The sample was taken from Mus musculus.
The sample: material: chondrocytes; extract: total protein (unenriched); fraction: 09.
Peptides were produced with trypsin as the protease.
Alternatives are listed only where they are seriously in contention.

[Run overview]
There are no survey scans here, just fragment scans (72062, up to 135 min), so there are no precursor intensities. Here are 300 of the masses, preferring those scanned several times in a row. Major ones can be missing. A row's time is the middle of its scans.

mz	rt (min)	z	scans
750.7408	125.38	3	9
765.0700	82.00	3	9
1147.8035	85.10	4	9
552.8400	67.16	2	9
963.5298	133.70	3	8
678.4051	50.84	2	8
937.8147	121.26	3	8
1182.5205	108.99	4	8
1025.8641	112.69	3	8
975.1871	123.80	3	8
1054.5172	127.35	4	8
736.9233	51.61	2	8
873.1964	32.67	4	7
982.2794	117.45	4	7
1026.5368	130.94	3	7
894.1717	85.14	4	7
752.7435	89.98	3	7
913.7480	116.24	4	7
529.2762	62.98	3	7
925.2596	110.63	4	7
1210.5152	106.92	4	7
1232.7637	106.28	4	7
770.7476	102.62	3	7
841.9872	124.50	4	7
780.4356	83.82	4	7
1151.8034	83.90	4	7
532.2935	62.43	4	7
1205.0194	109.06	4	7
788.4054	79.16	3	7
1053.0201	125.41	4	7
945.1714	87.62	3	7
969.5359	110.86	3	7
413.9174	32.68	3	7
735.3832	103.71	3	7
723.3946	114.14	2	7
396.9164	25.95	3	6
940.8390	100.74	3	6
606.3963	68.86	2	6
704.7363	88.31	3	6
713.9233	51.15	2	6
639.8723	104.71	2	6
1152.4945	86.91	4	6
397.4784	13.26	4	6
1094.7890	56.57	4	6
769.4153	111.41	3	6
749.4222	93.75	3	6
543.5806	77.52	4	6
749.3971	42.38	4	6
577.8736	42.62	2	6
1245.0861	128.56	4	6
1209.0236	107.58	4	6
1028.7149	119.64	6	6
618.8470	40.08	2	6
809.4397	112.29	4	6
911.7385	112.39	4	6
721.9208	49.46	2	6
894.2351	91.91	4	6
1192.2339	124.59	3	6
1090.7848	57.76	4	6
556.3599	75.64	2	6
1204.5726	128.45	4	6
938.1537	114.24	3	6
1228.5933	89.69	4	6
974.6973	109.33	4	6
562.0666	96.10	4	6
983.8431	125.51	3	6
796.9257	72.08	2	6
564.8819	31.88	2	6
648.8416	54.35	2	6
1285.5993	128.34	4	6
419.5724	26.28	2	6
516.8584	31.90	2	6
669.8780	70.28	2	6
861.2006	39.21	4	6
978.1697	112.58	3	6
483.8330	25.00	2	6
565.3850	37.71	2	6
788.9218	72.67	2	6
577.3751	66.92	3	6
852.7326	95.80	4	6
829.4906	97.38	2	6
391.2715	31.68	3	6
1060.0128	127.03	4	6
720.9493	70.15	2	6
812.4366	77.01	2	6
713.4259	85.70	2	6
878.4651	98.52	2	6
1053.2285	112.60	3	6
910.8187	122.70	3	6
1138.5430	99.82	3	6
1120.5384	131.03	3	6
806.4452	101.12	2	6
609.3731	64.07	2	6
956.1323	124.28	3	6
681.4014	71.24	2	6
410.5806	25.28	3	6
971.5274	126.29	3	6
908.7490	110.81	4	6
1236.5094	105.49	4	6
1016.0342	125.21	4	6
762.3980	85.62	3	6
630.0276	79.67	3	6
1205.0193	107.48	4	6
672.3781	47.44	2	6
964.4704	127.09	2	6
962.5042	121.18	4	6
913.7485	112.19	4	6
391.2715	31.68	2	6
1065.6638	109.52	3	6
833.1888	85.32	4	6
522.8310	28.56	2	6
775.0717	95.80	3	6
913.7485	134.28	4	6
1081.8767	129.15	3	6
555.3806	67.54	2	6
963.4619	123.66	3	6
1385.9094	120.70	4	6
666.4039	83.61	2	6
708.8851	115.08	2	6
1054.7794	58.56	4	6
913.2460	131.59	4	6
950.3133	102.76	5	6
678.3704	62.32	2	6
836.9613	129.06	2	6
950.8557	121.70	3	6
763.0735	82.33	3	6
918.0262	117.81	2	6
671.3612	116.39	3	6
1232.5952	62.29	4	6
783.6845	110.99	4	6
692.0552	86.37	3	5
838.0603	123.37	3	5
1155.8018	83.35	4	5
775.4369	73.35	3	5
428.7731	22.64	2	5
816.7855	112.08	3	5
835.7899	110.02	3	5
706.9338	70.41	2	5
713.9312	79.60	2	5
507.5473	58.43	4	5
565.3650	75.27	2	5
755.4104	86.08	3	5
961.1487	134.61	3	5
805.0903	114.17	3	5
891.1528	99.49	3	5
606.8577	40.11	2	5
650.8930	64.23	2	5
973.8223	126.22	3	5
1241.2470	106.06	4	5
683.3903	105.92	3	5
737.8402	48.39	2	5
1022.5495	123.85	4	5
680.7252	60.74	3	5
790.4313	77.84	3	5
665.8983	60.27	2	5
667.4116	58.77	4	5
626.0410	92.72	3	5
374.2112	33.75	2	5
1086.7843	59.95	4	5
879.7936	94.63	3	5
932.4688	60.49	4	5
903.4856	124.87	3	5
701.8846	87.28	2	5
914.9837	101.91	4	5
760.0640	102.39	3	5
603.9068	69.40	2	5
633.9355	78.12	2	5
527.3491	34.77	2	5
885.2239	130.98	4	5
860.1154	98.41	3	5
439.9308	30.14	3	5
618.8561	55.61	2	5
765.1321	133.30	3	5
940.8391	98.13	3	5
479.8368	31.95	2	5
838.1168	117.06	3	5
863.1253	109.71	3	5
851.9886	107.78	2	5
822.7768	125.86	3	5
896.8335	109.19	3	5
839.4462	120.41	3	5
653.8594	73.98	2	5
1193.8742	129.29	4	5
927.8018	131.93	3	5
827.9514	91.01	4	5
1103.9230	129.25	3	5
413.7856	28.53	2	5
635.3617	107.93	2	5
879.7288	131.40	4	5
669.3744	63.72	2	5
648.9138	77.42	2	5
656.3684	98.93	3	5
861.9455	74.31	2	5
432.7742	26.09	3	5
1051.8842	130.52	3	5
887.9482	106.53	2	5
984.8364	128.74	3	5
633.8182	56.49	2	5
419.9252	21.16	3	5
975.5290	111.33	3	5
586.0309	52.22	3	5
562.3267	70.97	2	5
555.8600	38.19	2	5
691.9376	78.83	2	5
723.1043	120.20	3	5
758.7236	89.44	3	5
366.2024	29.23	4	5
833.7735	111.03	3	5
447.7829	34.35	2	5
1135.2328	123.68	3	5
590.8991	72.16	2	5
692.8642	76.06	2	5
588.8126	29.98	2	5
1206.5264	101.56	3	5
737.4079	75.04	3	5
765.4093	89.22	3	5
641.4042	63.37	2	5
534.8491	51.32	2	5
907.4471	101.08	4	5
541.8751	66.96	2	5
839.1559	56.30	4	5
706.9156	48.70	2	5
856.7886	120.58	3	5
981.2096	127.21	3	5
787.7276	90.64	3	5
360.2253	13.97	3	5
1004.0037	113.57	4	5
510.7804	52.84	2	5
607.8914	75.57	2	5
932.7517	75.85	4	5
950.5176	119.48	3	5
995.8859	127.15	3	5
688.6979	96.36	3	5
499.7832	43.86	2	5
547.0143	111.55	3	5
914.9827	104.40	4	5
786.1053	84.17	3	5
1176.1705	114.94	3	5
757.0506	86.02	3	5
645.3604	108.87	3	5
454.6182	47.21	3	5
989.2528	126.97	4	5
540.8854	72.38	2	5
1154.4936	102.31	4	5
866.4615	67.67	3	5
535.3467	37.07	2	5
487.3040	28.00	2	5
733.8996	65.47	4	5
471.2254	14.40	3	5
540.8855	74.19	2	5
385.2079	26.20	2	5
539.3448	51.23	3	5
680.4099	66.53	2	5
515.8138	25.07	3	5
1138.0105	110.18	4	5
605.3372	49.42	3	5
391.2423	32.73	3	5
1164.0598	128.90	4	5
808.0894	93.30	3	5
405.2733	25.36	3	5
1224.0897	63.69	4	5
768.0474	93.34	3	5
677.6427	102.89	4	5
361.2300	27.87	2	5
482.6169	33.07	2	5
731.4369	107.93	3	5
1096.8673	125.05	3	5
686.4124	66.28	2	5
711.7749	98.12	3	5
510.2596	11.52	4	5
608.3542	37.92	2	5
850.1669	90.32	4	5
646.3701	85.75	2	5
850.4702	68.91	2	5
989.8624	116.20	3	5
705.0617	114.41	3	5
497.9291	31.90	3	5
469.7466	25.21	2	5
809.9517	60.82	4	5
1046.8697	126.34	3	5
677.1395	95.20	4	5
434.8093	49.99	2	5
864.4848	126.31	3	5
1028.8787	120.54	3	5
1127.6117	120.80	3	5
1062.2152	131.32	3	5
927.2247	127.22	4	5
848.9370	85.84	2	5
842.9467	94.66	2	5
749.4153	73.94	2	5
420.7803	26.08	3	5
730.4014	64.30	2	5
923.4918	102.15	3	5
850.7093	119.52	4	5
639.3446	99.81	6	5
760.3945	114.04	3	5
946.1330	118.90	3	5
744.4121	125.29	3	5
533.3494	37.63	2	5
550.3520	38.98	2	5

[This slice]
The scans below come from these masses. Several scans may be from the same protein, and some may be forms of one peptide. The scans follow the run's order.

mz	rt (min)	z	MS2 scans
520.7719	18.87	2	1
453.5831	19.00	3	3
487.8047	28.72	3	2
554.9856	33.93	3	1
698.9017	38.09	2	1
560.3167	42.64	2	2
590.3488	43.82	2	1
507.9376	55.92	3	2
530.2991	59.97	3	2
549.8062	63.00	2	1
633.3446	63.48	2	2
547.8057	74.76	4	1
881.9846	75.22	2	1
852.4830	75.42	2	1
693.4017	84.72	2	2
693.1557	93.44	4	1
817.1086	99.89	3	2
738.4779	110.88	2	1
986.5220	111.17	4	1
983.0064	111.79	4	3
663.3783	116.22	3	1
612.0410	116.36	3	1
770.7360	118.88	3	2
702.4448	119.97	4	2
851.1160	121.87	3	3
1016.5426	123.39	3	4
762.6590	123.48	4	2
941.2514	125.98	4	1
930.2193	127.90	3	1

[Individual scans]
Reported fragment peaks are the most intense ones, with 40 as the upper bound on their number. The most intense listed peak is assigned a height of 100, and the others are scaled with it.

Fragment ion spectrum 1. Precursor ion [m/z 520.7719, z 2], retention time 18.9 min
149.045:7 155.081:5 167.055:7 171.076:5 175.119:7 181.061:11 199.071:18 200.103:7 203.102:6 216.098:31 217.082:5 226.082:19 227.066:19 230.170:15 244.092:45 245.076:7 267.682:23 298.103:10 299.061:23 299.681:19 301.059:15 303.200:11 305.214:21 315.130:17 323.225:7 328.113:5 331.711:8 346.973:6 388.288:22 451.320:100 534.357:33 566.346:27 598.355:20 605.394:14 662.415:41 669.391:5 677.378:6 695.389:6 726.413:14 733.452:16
Ion assignments:
* 451.320 = y1
* 244.092 = b2
* 662.415 = y4-CH4SO
* 534.357 = y2-CH4SO
* 216.098 = a2
* 305.214 = tag ion
* 598.355 = y2
* 227.066 = b2-NH3
* 226.082 = b2-H2O
* 315.130 = b3
* 733.452 = y5-CH4SO
* 726.413 = y4
* 605.394 = y3-CH4SO
* 298.103 = b3-NH3
* 200.103 = AGA internal
* 669.391 = y3
Plausible peptides:
1. NEAGAM(+15.99)K(+304.21) (99%)
Source protein: Zinc finger CCCH-type antiviral protein 1 (Zc3hav1, Q3UPF5)

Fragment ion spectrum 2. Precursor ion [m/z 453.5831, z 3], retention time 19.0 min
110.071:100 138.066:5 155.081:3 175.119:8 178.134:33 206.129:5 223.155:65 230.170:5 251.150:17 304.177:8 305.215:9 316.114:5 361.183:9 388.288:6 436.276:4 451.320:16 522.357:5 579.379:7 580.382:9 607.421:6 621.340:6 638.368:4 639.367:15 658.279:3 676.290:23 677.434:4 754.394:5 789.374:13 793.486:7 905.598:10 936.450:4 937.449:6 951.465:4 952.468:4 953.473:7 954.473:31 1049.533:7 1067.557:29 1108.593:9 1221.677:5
Ion assignments:
* 110.071 = H immonium
* 223.155 = a2
* 251.150 = b2
* 451.320 = y1
* 305.215 = tag ion
* 1108.593 = y7
* 304.177 = b3-H2O
* 793.486 = y4
* 607.421 = y2
* 316.114 = AED internal
* 1221.677 = y8
Plausible peptides:
1. HIAEDADRK(+304.21) (99%)
Source protein: Tropomyosin alpha-1 chain (Tpm1, P58771)

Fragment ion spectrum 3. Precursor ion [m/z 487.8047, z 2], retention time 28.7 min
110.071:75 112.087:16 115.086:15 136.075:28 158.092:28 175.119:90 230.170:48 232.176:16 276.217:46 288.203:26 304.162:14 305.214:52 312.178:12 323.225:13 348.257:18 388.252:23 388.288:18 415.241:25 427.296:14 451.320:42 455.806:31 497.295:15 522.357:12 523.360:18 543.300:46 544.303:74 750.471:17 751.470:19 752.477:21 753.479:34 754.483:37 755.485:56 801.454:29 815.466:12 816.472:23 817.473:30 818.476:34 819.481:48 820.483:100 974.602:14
Ion assignments: nothing assigned
Plausible peptides: none found

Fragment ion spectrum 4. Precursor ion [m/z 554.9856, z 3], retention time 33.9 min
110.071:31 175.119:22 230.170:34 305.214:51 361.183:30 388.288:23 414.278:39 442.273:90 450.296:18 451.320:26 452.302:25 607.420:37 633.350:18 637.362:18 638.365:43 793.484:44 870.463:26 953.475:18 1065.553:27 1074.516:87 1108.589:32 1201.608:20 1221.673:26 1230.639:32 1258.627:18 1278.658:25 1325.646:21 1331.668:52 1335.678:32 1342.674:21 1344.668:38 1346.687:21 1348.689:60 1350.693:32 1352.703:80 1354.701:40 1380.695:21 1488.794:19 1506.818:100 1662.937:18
Against scan 2, the neutral mass is about 304.21 Da heavier. Shared peaks include that scan's y1, y2, y4, y7 and y8.
Ion assignments:
* 442.273 = b1
* 305.214 = tag ion
* 793.484 = y4
* 414.278 = a1
* 607.420 = y2
* 1108.589 = y7
* 110.071 = H immonium
* 451.320 = y1
* 870.463 = b5
* 1221.673 = y8
* 1662.937 = parent
Plausible peptides:
1. (+304.21)-HIAEDADRK(+304.21) (99%)
Source protein: Tropomyosin alpha-1 chain (Tpm1, P58771)

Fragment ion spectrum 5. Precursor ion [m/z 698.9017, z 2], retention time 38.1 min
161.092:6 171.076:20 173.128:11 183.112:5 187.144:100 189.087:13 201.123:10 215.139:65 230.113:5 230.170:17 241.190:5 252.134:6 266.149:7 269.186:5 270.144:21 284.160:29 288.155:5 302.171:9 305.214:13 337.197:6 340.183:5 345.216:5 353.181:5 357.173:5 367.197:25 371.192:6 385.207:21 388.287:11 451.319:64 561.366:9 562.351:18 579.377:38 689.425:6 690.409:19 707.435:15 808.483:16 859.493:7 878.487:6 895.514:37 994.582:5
Ion assignments:
* 187.144 = a2
* 215.139 = b2
* 451.319 = y1
* 579.377 = y2
* 895.514 = y5
* 284.160 = b3-H2O
* 270.144 = STV-H2O internal
* 385.207 = b4-H2O
* 171.076 = ST-H2O internal
* 690.409 = y3-NH3
* 562.351 = y2-NH3
* 808.483 = y4
* 707.435 = y3
* 305.214 = tag ion
* 189.087 = ST internal
* 173.128 = LS-CO internal
* 201.123 = LS internal
* 561.366 = y2-H2O
* 302.171 = b3
* 161.092 = ST-CO internal
* 689.425 = y3-H2O
* 878.487 = y5-NH3
* 230.113 = TQ internal
* 183.112 = LS-H2O internal
* 994.582 = y6
* 288.155 = STV internal
Plausible peptides:
1. TLSTVSTQQK(+304.21) (99%)
Source protein: Golgin subfamily A member 2 (Golga2, Q921M4)

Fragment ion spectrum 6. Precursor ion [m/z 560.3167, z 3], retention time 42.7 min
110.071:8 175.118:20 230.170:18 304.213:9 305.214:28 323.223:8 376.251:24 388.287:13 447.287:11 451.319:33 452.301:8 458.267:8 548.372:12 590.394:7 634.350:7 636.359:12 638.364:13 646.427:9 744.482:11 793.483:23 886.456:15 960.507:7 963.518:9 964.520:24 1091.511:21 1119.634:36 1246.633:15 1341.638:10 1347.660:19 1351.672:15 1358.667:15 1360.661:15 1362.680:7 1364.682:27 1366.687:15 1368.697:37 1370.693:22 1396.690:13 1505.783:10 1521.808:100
Ion assignments:
* 451.319 = y1
* 305.214 = tag ion
* 793.483 = y4
* 886.456 = b5
* 304.213 = y2++
* 110.071 = H immonium
* 458.267 = b1
* 590.394 = y2-NH3
Plausible peptides:
1. (+304.21)-H(+15.99)IAEDADRK(+304.21) (40%)
2. something else (60%)
Source protein: Tropomyosin alpha-1 chain (Tpm1, P58771), if the peptide is right

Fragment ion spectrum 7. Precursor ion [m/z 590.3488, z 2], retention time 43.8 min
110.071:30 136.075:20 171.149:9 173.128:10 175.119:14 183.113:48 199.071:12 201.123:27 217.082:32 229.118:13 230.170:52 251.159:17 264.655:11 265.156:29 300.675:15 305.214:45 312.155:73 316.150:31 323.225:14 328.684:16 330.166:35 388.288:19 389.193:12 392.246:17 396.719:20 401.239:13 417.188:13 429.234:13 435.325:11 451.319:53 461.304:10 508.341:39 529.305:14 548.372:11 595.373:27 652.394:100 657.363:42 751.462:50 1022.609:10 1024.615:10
Ion assignments:
* 652.394 = y4
* 312.155 = b3-H2O
* 451.319 = y1
* 751.462 = y5
* 183.113 = b2-H2O
* 305.214 = tag ion
* 508.341 = y2
* 330.166 = b3
* 217.082 = SE internal
* 316.150 = SEV internal
* 201.123 = b2
* 595.373 = y3
* 229.118 = EV internal
* 429.234 = b4
* 401.239 = a4
* 199.071 = SE-H2O internal
* 173.128 = a2
Plausible peptides:
1. LSEVVGSGK(+304.21) (99%)
Source protein: Lipoamide acyltransferase component of branched-chain alpha-keto acid dehydrogenase complex, mitochondrial (Dbt, P53395)

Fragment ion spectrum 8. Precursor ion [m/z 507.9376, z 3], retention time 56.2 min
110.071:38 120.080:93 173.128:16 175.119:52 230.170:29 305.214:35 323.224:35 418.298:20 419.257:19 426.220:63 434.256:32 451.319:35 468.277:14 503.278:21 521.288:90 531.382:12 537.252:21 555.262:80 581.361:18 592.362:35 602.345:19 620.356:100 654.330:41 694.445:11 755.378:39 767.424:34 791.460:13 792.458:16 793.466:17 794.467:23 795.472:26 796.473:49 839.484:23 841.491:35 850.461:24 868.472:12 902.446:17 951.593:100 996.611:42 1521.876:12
Ion assignments:
* 620.356 = b3
* 120.080 = F immonium
* 521.288 = b2
* 555.262 = y5
* 426.220 = y4
* 175.119 = y1
* 654.330 = y6
* 755.378 = y7
* 110.071 = H immonium
* 305.214 = tag ion
* 592.362 = a3
* 767.424 = b4
* 434.256 = b1
* 850.461 = b5-H2O
* 537.252 = y5-H2O
* 503.278 = b2-H2O
* 602.345 = b3-H2O
* 902.446 = y8
* 868.472 = b5
Plausible peptides:
1. (+304.21)-ESVFTVEGGHR (99%)
Source protein: Prohibitin-2 (Phb2, O35129)

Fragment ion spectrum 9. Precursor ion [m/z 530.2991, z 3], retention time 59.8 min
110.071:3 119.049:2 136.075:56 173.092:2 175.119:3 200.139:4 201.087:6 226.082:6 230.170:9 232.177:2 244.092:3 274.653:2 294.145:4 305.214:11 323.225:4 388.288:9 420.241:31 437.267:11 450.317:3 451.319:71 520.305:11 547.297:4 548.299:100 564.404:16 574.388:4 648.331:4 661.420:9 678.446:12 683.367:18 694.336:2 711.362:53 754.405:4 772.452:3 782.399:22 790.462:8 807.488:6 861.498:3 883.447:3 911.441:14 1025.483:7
Ion assignments:
* 548.299 = b2
* 451.319 = y1
* 136.075 = Y immonium
* 711.362 = b3
* 420.241 = b1
* 782.399 = b4
* 683.367 = a3
* 564.404 = y2
* 911.441 = b5
* 678.446 = y3
* 305.214 = tag ion
* 520.305 = a2
* 661.420 = y3-NH3
* 790.462 = y4-NH3
* 1025.483 = b6
* 201.087 = AE internal
* 226.082 = EN-H2O internal
* 807.488 = y4
* 754.405 = a4
* 883.447 = a5
* 244.092 = EN internal
* 861.498 = y5-NH3
* 173.092 = AE-CO internal
* 694.336 = b3-NH3
Plausible peptides:
1. (+304.21)-DQYAENLK(+304.21) (99%)
Source protein: Golgin subfamily A member 2 (Golga2, Q921M4)

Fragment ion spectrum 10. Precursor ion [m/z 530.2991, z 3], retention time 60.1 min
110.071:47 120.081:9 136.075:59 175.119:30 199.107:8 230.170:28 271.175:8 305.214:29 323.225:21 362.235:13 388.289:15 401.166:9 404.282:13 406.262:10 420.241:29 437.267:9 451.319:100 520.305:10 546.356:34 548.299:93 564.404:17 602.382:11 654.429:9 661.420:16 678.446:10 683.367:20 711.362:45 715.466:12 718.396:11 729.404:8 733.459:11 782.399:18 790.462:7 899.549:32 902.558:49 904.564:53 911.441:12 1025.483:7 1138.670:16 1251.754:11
Same precursor as scan 9 and at about the same time. Shared peaks include that scan's b2, b3, b4, b5, b6, y1, y2 and y3.
Ion assignments:
* 451.319 = y1
* 548.299 = b2
* 136.075 = Y immonium
* 711.362 = b3
* 305.214 = tag ion
* 420.241 = b1
* 683.367 = a3
* 782.399 = b4
* 564.404 = y2
* 661.420 = y3-NH3
* 911.441 = b5
* 678.446 = y3
* 520.305 = a2
* 1025.483 = b6
* 790.462 = y4-NH3
Plausible peptides:
1. (+304.21)-DQYAENLK(+304.21) (99%)
Source protein: Golgin subfamily A member 2 (Golga2, Q921M4)

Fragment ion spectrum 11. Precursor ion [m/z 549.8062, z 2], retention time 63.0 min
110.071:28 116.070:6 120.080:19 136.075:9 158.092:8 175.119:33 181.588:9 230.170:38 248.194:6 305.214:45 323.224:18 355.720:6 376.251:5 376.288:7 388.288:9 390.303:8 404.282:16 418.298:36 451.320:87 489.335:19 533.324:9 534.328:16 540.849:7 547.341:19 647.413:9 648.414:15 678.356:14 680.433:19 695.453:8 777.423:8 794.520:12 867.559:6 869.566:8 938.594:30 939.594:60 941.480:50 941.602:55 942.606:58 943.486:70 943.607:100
Ion assignments:
* 305.214 = tag ion
* 175.119 = y1
* 120.080 = F immonium
* 678.356 = b4
* 158.092 = y1-NH3
* 777.423 = b5
* 376.251 = b1
Plausible peptides:
1. (+304.21)-ANMGVFR (90%)
Source protein: TBC1 domain family member 13 (Tbc1d13, Q8R3D1)

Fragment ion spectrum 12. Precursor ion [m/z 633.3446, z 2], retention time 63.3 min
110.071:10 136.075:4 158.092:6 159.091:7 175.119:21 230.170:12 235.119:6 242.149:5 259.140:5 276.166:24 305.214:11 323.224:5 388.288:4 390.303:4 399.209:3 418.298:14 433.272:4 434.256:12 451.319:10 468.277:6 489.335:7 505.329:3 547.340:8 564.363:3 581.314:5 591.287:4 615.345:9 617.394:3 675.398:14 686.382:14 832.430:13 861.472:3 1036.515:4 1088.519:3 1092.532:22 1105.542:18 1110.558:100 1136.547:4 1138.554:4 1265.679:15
Ion assignments:
* 276.166 = y2
* 175.119 = y1
* 1265.679 = parent
* 675.398 = b3
* 832.430 = y6
* 434.256 = b1
* 305.214 = tag ion
* 547.340 = b2
* 159.091 = W immonium
* 158.092 = y1-NH3
* 259.140 = y2-NH3
* 591.287 = y4
* 861.472 = b4
Plausible peptides:
1. (+304.21)-EIQWETR (99%)
Source protein: Oxysterol-binding protein-related protein 9 (Osbpl9, A2A8Z1)

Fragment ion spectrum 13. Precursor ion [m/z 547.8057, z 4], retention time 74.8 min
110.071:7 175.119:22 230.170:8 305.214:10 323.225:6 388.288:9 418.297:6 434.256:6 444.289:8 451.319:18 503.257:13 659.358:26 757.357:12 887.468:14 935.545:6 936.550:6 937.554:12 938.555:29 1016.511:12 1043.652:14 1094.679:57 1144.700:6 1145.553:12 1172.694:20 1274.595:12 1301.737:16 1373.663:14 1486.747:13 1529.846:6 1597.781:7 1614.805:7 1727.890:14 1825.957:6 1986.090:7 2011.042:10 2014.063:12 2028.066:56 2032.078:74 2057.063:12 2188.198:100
Ion assignments:
* 2188.198 = parent
* 659.358 = y5
* 175.119 = y1
* 1172.694 = b7
* 1301.737 = b8
* 1373.663 = y11
* 1043.652 = b6
* 1727.890 = y14
* 887.468 = y7
* 1486.747 = y12
* 503.257 = y4
* 1145.553 = y9
* 1016.511 = y8
* 757.357 = y6-NH3
* 1274.595 = y10
* 305.214 = tag ion
* 1614.805 = y13
* 1597.781 = y13-NH3
* 1144.700 = a7
* 1529.846 = b10
Plausible peptides:
1. (+304.21)-RIQLVEEELDRAQER (99%)
Source protein: Tropomyosin alpha-1 chain (Tpm1, P58771) (or a close relative)

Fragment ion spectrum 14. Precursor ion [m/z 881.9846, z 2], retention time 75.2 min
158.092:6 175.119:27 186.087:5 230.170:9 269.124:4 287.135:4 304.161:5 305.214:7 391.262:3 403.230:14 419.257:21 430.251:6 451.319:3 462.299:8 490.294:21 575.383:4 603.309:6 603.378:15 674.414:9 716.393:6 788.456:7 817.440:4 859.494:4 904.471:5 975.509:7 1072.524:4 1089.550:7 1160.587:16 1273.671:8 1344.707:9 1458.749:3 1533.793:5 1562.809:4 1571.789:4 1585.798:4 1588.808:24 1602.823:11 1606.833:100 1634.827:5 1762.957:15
Ion assignments:
* 175.119 = y1
* 419.257 = b1
* 490.294 = b2
* 1160.587 = y11
* 1762.957 = parent
* 603.378 = b3
* 403.230 = y3
* 1344.707 = y13
* 674.414 = b4
* 462.299 = a2
* 1273.671 = y12
* 305.214 = tag ion
* 788.456 = b5
* 1089.550 = y10
* 975.509 = y9
* 716.393 = y6
* 603.309 = y5
* 158.092 = y1-NH3
* 186.087 = AN internal
* 304.161 = y2
* 904.471 = y8
* 575.383 = a3
* 287.135 = y2-NH3
* 1072.524 = y10-NH3
* 859.494 = b6
* 817.440 = y7
* 391.262 = a1
Plausible peptides:
1. (+304.21)-NAIANASTLAEVER (99%)
Source protein: U2 small nuclear ribonucleoprotein A' (Snrpa1, P57784)

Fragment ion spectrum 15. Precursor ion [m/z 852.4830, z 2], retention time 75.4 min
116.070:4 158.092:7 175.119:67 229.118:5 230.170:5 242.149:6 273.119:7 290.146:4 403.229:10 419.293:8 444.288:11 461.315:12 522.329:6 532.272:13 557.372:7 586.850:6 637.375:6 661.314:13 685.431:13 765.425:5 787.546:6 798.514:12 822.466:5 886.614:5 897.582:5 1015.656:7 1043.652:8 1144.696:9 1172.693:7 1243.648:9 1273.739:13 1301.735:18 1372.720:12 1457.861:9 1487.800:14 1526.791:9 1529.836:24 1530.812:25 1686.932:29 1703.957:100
Against scan 13, the neutral mass is about 484.24 Da lighter. Recurring here: scan 13's b6, b7, b8, b10 and y1. Moved by the same mass: scan 13's y7 to 403.229 (y3 here), y8 to 532.272 (y4 here), y9 to 661.314 (y5 here), y14 to 1243.648 (y10 here).
Ion assignments:
* 1703.957 = parent
* 175.119 = y1
* 1529.836 = b10
* 1301.735 = b8
* 661.314 = y5
* 685.431 = b3-NH3
* 1273.739 = a8
* 532.272 = y4
* 461.315 = b1
* 798.514 = b4-NH3
* 403.229 = y3
* 1243.648 = y10
* 1144.696 = a7
* 1043.652 = b6
* 158.092 = y1-NH3
* 273.119 = y2-NH3
* 1172.693 = b7
* 1015.656 = a6
* 557.372 = b2-NH3
* 242.149 = IQ internal
* 522.329 = b6++
* 586.850 = b7++
* 897.582 = b5-NH3
* 229.118 = VE internal
* 765.425 = b10++
* 290.146 = y2
Plausible peptides:
1. (+304.21)-RIQLVEEELDR (99%)
Source protein: Tropomyosin alpha-1 chain (Tpm1, P58771) (or a close relative)

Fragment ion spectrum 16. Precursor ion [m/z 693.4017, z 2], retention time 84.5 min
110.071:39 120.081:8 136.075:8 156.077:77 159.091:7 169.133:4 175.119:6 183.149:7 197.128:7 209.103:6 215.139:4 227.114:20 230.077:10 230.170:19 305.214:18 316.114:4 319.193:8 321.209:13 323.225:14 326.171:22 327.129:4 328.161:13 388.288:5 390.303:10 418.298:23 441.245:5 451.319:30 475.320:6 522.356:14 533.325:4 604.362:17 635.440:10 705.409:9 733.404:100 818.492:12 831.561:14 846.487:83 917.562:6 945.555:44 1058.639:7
Ion assignments:
* 733.404 = b4
* 846.487 = b5
* 156.077 = y1
* 945.555 = b6
* 110.071 = H immonium
* 418.298 = b1
* 227.114 = y2
* 305.214 = tag ion
* 604.362 = b3
* 328.161 = y3
* 818.492 = a5
* 390.303 = a1
* 705.409 = a4
* 197.128 = IT-H2O internal
* 1058.639 = b7
* 209.103 = y2-H2O
* 917.562 = a6
* 475.320 = b2
* 441.245 = y4
* 316.114 = GEE internal
* 215.139 = IT internal
Plausible peptides:
1. (+304.21)-IGEEIVITAH (99%)
Source protein: Acyl-coenzyme A thioesterase 13 (Acot13, Q9CQR4)

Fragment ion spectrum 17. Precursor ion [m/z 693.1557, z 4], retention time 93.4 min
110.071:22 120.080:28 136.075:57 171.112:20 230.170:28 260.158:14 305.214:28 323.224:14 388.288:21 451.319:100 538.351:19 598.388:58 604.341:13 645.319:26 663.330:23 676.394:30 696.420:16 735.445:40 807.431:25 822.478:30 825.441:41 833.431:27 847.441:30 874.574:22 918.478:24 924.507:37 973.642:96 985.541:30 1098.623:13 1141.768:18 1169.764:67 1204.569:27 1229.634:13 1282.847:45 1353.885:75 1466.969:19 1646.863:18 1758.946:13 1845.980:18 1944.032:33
Ion assignments:
* 973.642 = b3
* 1353.885 = b7
* 1169.764 = b5
* 1282.847 = b6
* 847.441 = y7
* 305.214 = tag ion
* 1204.569 = y11
* 918.478 = y8
* 874.574 = b2
* 110.071 = H immonium
* 1466.969 = b8
* 1141.768 = a5
* 604.341 = y5
Plausible peptides:
1. (+304.21)-HK(+304.21)VPVIALVGNDAGWTQISR (99%)
Source protein: 2-hydroxyacyl-CoA lyase 2 (Ilvbl, Q8BU33)

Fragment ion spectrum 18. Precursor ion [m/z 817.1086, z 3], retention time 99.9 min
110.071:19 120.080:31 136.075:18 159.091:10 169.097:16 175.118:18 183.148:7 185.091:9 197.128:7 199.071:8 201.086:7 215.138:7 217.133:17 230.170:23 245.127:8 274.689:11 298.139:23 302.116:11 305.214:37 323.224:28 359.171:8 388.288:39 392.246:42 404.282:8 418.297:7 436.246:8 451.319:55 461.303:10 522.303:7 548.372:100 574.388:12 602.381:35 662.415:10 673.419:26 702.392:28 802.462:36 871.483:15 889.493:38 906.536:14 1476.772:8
Ion assignments:
* 548.372 = y2
* 451.319 = y1
* 392.246 = b1
* 889.493 = b6
* 305.214 = tag ion
* 802.462 = b5
* 602.381 = b3
* 120.080 = F immonium
* 673.419 = b4
* 298.139 = PAE internal
* 217.133 = PF-CO internal
* 169.097 = PA internal
* 871.483 = b6-H2O
* 906.536 = y5
* 574.388 = a3
* 274.689 = y2++
* 662.415 = y3
* 461.303 = a2
* 185.091 = SP internal
* 245.127 = PF internal
* 359.171 = PFN internal
* 201.086 = AE internal
Plausible peptides:
1. (+304.21)-SPIAESPAELEDPFNPK(+304.21) (99%)
Source protein: Probable ATP-dependent RNA helicase DDX28 (Ddx28, Q9CWT6)

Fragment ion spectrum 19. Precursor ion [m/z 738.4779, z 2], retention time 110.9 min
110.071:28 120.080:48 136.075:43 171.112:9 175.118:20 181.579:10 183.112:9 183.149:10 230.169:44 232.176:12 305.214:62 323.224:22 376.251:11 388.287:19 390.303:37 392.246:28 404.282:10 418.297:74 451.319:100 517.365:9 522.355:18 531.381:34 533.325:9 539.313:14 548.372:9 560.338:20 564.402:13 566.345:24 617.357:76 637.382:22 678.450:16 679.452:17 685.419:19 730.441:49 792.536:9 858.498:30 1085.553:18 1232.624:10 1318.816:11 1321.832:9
Ion assignments:
* 451.319 = y1
* 418.297 = b1
* 305.214 = tag ion
* 120.080 = F immonium
* 136.075 = Y immonium
* 390.303 = a1
* 531.381 = b2
* 685.419 = y3
* 522.355 = y2
* 678.450 = b3
Plausible peptides:
1. (+304.21)-ILFIYAK(+304.21) (65%)
2. something else (35%)
Source protein: TBC1 domain family member 13 (Tbc1d13, Q8R3D1), if the peptide is right

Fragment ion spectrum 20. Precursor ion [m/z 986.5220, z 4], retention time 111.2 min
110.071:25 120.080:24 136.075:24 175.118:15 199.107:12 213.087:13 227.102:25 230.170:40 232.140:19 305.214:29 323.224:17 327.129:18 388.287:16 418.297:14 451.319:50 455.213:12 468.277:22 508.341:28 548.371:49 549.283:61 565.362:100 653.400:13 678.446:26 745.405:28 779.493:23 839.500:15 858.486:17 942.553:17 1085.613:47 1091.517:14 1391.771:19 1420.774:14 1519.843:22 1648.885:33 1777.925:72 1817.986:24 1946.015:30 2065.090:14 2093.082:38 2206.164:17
Ion assignments:
* 565.362 = y3
* 1777.925 = b13
* 549.283 = b2
* 451.319 = y1
* 1085.613 = b7
* 2093.082 = b16
* 1648.885 = b12
* 1946.015 = b15
* 305.214 = tag ion
* 508.341 = y2
* 745.405 = b4
* 678.446 = y4
* 227.102 = EP internal
* 110.071 = H immonium
* 120.080 = F immonium
* 136.075 = Y immonium
* 779.493 = y5
* 1519.843 = b11
* 327.129 = DPN internal
* 2206.164 = b17
* 858.486 = b5
* 942.553 = y6
* 2065.090 = a16
* 1420.774 = b10
* 213.087 = DP internal
* 455.213 = VEEP internal
* 199.107 = PT internal
Plausible peptides:
1. (+304.21)-EDPVLQVPTHVEEPAFLPDPNDGSLYTLGGK(+304.21) (99%)
Source protein: Serine/threonine-protein kinase/endoribonuclease IRE1 (Ern1, Q9EQY0)

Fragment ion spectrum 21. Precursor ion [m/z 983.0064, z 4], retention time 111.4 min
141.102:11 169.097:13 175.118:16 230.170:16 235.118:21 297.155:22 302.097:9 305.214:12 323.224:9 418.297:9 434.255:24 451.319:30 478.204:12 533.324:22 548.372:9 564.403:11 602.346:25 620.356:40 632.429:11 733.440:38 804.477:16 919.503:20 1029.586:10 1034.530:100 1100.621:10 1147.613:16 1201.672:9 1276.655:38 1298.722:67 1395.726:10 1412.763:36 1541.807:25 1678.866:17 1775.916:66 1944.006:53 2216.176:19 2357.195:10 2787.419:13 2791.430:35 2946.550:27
Ion assignments:
* 1034.530 = b7
* 1298.722 = y11
* 1775.916 = y15
* 1944.006 = y17
* 620.356 = b3
* 733.440 = b4
* 1276.655 = b9
* 1412.763 = y12
* 1541.807 = y13
* 602.346 = b3-H2O
* 434.255 = b1
* 297.155 = PAQ internal
* 533.324 = b2
* 235.118 = PH internal
* 919.503 = b6
* 1678.866 = y14
* 175.118 = y1
* 804.477 = b5
* 1147.613 = b8
* 169.097 = PA internal
* 478.204 = PHEN internal
* 305.214 = tag ion
* 141.102 = PA-CO internal
* 1100.621 = y9
* 1029.586 = y8
* 1395.726 = y12-NH3
* 2357.195 = y22
* 1201.672 = y10
* 302.097 = ADD internal
Plausible peptides:
1. (+304.21)-EVSLADDIEPAQGEAGVPAPHENPTAQQIMQLLR (99%)
Source protein: Golgin subfamily A member 2 (Golga2, Q921M4)

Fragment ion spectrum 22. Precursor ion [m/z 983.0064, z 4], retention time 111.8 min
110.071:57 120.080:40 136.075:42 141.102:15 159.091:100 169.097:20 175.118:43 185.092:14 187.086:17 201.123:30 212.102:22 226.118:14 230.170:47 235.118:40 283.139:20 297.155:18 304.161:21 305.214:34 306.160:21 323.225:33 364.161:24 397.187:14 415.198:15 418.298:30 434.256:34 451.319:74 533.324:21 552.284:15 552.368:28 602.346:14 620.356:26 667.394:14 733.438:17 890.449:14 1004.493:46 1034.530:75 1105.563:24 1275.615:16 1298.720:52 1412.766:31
Same precursor as scan 21 and at about the same time. Shared peaks include that scan's b1, b2, b3, b4, b7, y1, y11 and y12.
Ion assignments:
* 1034.530 = b7
* 110.071 = H immonium
* 1298.720 = y11
* 175.118 = y1
* 434.256 = b1
* 305.214 = tag ion
* 1412.766 = y12
* 620.356 = b3
* 364.161 = PHE internal
* 533.324 = b2
* 297.155 = PAQ internal
* 733.438 = b4
* 602.346 = b3-H2O
Plausible peptides:
1. (+304.21)-EVSLADDIEPAQGEAGVPAPHENPTAQQIMQLLR (60%)
2. something else (40%)
Source protein: Golgin subfamily A member 2 (Golga2, Q921M4), if the peptide is right

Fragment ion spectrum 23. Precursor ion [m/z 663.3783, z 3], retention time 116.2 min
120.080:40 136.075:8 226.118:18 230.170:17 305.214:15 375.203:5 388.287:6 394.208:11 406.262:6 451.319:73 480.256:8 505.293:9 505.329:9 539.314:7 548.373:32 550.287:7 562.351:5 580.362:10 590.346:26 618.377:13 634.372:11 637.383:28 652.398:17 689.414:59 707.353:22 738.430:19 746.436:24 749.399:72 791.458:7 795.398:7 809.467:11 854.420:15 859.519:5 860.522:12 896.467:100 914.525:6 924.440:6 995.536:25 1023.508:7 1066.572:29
Ion assignments:
* 896.467 = b5
* 451.319 = y1
* 749.399 = b4
* 120.080 = F immonium
* 1066.572 = b7
* 637.383 = y3
* 995.536 = b6
* 738.430 = y4
* 305.214 = tag ion
* 634.372 = b3
* 809.467 = y5
* 580.362 = y2
* 505.329 = b2
* 791.458 = y5-H2O
* 406.262 = b1
* 562.351 = y2-H2O
Plausible peptides:
1. (+304.21)-TVEN(+0.98)FVALATGEK(+304.21) (99%)
Source protein: Peptidyl-prolyl cis-trans isomerase C (Ppic, P30412)

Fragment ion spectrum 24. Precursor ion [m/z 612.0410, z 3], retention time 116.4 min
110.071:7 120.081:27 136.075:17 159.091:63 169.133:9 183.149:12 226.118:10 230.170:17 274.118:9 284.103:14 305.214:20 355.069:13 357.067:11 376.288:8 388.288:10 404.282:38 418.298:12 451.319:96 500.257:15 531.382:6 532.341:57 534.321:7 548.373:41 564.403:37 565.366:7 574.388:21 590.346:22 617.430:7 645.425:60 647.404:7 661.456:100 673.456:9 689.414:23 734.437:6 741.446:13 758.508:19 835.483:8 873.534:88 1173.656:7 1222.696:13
Ion assignments:
* 661.456 = y3
* 451.319 = y1
* 873.534 = b5
* 159.091 = W immonium
* 645.425 = b3
* 532.341 = b2
* 404.282 = b1
* 564.403 = y2
* 305.214 = tag ion
* 758.508 = b4
* 376.288 = a1
* 1173.656 = b7
* 617.430 = a3
Plausible peptides:
1. (+304.21)-VQLLDWNPLK(+304.21) (99%)
Source protein: Intron Large complex component GCFC2 (Gcfc2, Q8BKT3)

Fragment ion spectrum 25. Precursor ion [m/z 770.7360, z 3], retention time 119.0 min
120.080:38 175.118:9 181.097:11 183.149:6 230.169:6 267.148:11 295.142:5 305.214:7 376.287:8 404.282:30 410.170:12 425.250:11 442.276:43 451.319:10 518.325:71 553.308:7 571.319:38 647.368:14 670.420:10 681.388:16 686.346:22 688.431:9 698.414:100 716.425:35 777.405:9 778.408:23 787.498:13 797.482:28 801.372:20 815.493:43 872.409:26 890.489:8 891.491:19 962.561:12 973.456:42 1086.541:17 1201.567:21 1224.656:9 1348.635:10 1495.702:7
Ion assignments:
* 698.414 = b4-H2O
* 518.325 = b2
* 815.493 = b5
* 442.276 = y4
* 973.456 = y9
* 120.080 = F immonium
* 571.319 = y5
* 716.425 = b4
* 404.282 = b1
* 797.482 = b5-H2O
* 872.409 = y8
* 686.346 = y6
* 1201.567 = y11
* 801.372 = y7
* 1086.541 = y10
* 787.498 = a5
* 962.561 = b6
* 410.170 = FFD internal
* 267.148 = FF-CO internal
* 425.250 = y4-NH3
* 1348.635 = y12
* 1224.656 = b8
* 688.431 = a4
* 175.118 = y1
* 376.287 = a1
* 553.308 = y5-H2O
* 1495.702 = y13
* 305.214 = tag ion
* 295.142 = FF internal
Plausible peptides:
1. (+304.21)-VNPTVFFDITADDEPLGR (99%)
Source protein: Peptidyl-prolyl cis-trans isomerase A (Ppia, P17742)

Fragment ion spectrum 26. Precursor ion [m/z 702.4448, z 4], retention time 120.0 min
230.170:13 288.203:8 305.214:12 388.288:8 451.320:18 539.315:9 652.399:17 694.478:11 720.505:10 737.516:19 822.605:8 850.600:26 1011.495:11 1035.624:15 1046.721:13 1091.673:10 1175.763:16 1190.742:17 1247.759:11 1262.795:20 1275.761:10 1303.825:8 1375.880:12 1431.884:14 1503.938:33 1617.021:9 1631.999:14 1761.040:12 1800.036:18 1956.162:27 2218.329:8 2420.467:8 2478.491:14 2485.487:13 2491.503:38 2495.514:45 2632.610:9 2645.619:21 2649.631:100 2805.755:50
Ion assignments:
* 1503.938 = b8
* 850.600 = b2
* 1262.795 = b6
* 737.516 = b1
* 451.320 = y1
* 1190.742 = y7
* 1175.763 = b5
* 1035.624 = y15++
* 1431.884 = y9
* 1631.999 = y11
* 1046.721 = b4
* 305.214 = tag ion
* 1761.040 = y12
* 1375.880 = b7
* 720.505 = y3
* 1091.673 = y6
* 1617.021 = b9
* 1303.825 = y8
* 822.605 = a2
Plausible peptides:
1. (+304.21)-K(+304.21)LPVESIQIVLEELRK(+304.21) (99%)
Source protein: Vacuolar protein-sorting-associated protein 25 (Vps25, Q9CQ80)

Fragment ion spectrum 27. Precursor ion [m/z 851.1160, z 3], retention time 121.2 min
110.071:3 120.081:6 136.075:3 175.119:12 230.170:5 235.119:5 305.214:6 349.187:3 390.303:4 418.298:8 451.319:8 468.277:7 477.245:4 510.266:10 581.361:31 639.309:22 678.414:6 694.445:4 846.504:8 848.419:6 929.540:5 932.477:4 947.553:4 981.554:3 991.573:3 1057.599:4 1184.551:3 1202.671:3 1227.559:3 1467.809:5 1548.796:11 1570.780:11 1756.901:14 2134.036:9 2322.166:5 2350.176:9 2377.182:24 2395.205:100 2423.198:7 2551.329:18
Ion assignments:
* 581.361 = b2
* 639.309 = y5
* 2551.329 = parent
* 175.119 = y1
* 1548.796 = y13
* 510.266 = y4
* 2134.036 = y18
* 418.298 = b1
* 305.214 = tag ion
* 120.081 = F immonium
* 390.303 = a1
* 694.445 = b3
* 136.075 = Y immonium
Plausible peptides:
1. (+304.21)-IYLTADNLVLNLQDESFTR, carrying a sodium ion in place of a proton (+21.982 Da) at an undetermined site (40%)
2. something else (60%)
Source protein: Prohibitin-2 (Phb2, O35129), if the peptide is right

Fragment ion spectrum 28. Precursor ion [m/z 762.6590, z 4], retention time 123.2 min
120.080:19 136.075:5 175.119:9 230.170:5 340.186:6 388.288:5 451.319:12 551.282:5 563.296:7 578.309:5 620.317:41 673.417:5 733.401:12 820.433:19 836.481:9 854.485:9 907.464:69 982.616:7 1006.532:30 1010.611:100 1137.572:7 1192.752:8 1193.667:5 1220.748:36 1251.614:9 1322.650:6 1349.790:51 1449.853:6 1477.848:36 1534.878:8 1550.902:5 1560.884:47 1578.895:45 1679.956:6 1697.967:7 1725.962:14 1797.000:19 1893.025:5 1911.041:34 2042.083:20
Ion assignments:
* 1010.611 = b4
* 907.464 = y9
* 1349.790 = b7
* 1560.884 = b9-H2O
* 1578.895 = b9
* 620.317 = y6
* 1477.848 = b8
* 1220.748 = b6
* 1911.041 = b12
* 1006.532 = y10
* 2042.083 = b13
* 120.080 = F immonium
* 820.433 = y8
* 1797.000 = b11
* 1725.962 = b10
* 733.401 = y7
* 1251.614 = y12
* 175.119 = y1
* 854.485 = b10-H2O++
* 1192.752 = a6
* 1697.967 = a10
* 563.296 = y5
* 982.616 = a4
* 1137.572 = y11
* 340.186 = PLE internal
* 1449.853 = a8
* 1322.650 = y13
* 1550.902 = a9
* 1893.025 = b12-H2O
* 578.309 = b3
Plausible peptides:
1. (+304.21)-GSEK(+304.21)PLEQTFANMVSSLGSGMIR (99%)
Source protein: Phosphatidylinositol-3-phosphatase SAC1 (Sacm1l, Q9EP69)

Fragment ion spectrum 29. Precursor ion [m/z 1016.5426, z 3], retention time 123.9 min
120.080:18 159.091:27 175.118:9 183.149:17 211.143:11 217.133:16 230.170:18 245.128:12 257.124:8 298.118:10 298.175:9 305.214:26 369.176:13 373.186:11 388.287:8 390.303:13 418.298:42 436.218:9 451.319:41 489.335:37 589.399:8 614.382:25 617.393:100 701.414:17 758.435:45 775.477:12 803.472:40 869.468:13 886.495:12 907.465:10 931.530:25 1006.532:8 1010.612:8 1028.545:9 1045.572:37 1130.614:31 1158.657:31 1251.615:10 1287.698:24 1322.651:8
The same neutral mass as scan 28, in a different charge state. Recurring here: scan 28's b4, y1, y9, y10, y12 and y13.
Ion assignments:
* 305.214 = tag ion
* 120.080 = F immonium
* 907.465 = y9
* 1251.615 = y12
* 175.118 = y1
* 1006.532 = y10
* 1010.612 = b4
* 1322.651 = y13
Plausible peptides:
1. (+304.21)-GSEK(+304.21)PLEQTFANMVSSLGSGMIR (90%)
Source protein: Phosphatidylinositol-3-phosphatase SAC1 (Sacm1l, Q9EP69)

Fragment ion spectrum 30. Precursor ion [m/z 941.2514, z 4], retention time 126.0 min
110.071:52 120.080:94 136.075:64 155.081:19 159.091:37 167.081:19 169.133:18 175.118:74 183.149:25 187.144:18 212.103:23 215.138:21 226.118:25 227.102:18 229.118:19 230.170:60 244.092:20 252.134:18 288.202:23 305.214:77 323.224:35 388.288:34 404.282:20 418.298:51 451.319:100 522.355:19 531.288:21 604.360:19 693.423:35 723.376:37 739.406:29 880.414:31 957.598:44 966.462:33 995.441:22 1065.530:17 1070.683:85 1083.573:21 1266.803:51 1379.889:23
Ion assignments:
* 120.080 = F immonium
* 1070.683 = b4
* 305.214 = tag ion
* 175.118 = y1
* 136.075 = Y immonium
* 1266.803 = b6
* 957.598 = b3
* 880.414 = y7
* 1379.889 = b7
* 288.202 = y2
* 995.441 = y8
* 531.288 = y4
Plausible peptides:
1. (+304.21)-GYK(+304.21)IPVIENLGATLDQFDAIDFSDNEIR (90%)
Source protein: U2 small nuclear ribonucleoprotein A' (Snrpa1, P57784)

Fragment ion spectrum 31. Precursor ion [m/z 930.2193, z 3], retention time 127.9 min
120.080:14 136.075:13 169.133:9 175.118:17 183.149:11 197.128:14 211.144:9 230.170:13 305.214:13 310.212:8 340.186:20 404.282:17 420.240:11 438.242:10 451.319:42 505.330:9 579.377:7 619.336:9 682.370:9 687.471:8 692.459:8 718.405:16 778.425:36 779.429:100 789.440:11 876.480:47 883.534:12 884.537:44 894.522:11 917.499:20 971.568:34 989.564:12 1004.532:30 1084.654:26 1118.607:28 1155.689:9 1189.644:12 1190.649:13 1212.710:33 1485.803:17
Ion assignments:
* 451.319 = y1
* 1004.532 = b7
* 917.499 = b6
* 718.405 = b4
* 305.214 = tag ion
* 420.240 = b1
* 789.440 = b5
* 619.336 = b3
* 692.459 = y3
* 310.212 = PVL internal
* 579.377 = y2
Plausible peptides:
1. (+304.21)-N(+0.98)AQVAQSPVLLLGGAASTLLQK(+304.21) (90%)
Source protein: 2-hydroxyacyl-CoA lyase 2 (Ilvbl, Q8BU33)

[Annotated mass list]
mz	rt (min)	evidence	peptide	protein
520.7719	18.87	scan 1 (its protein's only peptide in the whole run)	NEAGAM(+15.99)K(+304.21)	Zc3hav1 (rests on one peptide)
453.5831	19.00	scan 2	HIAEDADRK(+304.21)	Tpm1
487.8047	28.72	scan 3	unlabelled	-
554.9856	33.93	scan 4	(+304.21)-HIAEDADRK(+304.21)	Tpm1
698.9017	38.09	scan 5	TLSTVSTQQK(+304.21)	Golga2
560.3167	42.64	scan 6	(+304.21)-H(+15.99)IAEDADRK(+304.21) (only a guess)	Tpm1, if the peptide is right
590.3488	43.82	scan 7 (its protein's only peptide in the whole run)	LSEVVGSGK(+304.21)	Dbt (rests on one peptide)
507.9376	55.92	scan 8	(+304.21)-ESVFTVEGGHR	Phb2
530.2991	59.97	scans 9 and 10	(+304.21)-DQYAENLK(+304.21)	Golga2
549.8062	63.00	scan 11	(+304.21)-ANMGVFR	Tbc1d13
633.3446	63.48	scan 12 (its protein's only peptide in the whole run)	(+304.21)-EIQWETR	Osbpl9 (rests on one peptide)
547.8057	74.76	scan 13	(+304.21)-RIQLVEEELDRAQER	Tpm1 (or a close relative)
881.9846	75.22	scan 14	(+304.21)-NAIANASTLAEVER	Snrpa1
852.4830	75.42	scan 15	(+304.21)-RIQLVEEELDR	Tpm1 (or a close relative)
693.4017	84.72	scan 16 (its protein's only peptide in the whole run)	(+304.21)-IGEEIVITAH	Acot13 (rests on one peptide)
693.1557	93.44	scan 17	(+304.21)-HK(+304.21)VPVIALVGNDAGWTQISR	Ilvbl
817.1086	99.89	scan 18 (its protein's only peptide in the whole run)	(+304.21)-SPIAESPAELEDPFNPK(+304.21)	Ddx28 (rests on one peptide)
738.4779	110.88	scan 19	(+304.21)-ILFIYAK(+304.21) (uncertain)	Tbc1d13, if the peptide is right
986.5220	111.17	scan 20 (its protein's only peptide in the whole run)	(+304.21)-EDPVLQVPTHVEEPAFLPDPNDGSLYTLGGK(+304.21)	Ern1 (rests on one peptide)
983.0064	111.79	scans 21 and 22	(+304.21)-EVSLADDIEPAQGEAGVPAPHENPTAQQIMQLLR	Golga2
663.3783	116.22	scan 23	(+304.21)-TVEN(+0.98)FVALATGEK(+304.21)	Ppic
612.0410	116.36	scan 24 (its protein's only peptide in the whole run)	(+304.21)-VQLLDWNPLK(+304.21)	Gcfc2 (rests on one peptide)
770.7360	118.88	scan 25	(+304.21)-VNPTVFFDITADDEPLGR	Ppia
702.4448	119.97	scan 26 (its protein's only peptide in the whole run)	(+304.21)-K(+304.21)LPVESIQIVLEELRK(+304.21)	Vps25 (rests on one peptide)
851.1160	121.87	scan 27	(+304.21)-IYLTADNLVLNLQDESFTR, carrying a sodium ion in place of a proton (+21.982 Da) at an undetermined site (only a guess)	Phb2, if the peptide is right
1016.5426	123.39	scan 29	(+304.21)-GSEK(+304.21)PLEQTFANMVSSLGSGMIR	Sacm1l
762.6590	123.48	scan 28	(+304.21)-GSEK(+304.21)PLEQTFANMVSSLGSGMIR	Sacm1l
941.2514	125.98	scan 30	(+304.21)-GYK(+304.21)IPVIENLGATLDQFDAIDFSDNEIR	Snrpa1
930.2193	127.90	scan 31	(+304.21)-N(+0.98)AQVAQSPVLLLGGAASTLLQK(+304.21)	Ilvbl

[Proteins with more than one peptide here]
- Scans 2, 4, 13 and 15: 3 peptides of Tropomyosin alpha-1 chain (Tpm1, P58771). These scans cover residues 91-105 and 153-161 of its 284 residues. 2 of the peptides could also come from a close relative. Scan 6 may belong here too.
- Scans 5, 9, 10 and 21: 3 peptides of Golgin subfamily A member 2 (Golga2, Q921M4). These scans cover residues 271-280, 394-401 and 932-965 of its 999 residues. Scan 22 may belong here too.
- Scans 14 and 30: 2 peptides of U2 small nuclear ribonucleoprotein A' (Snrpa1, P57784). These scans cover residues 28-55 and 206-219 of its 255 residues.
- Scans 17 and 31: 2 peptides of 2-hydroxyacyl-CoA lyase 2 (Ilvbl, Q8BU33). These scans cover residues 135-156 and 537-556 of its 632 residues.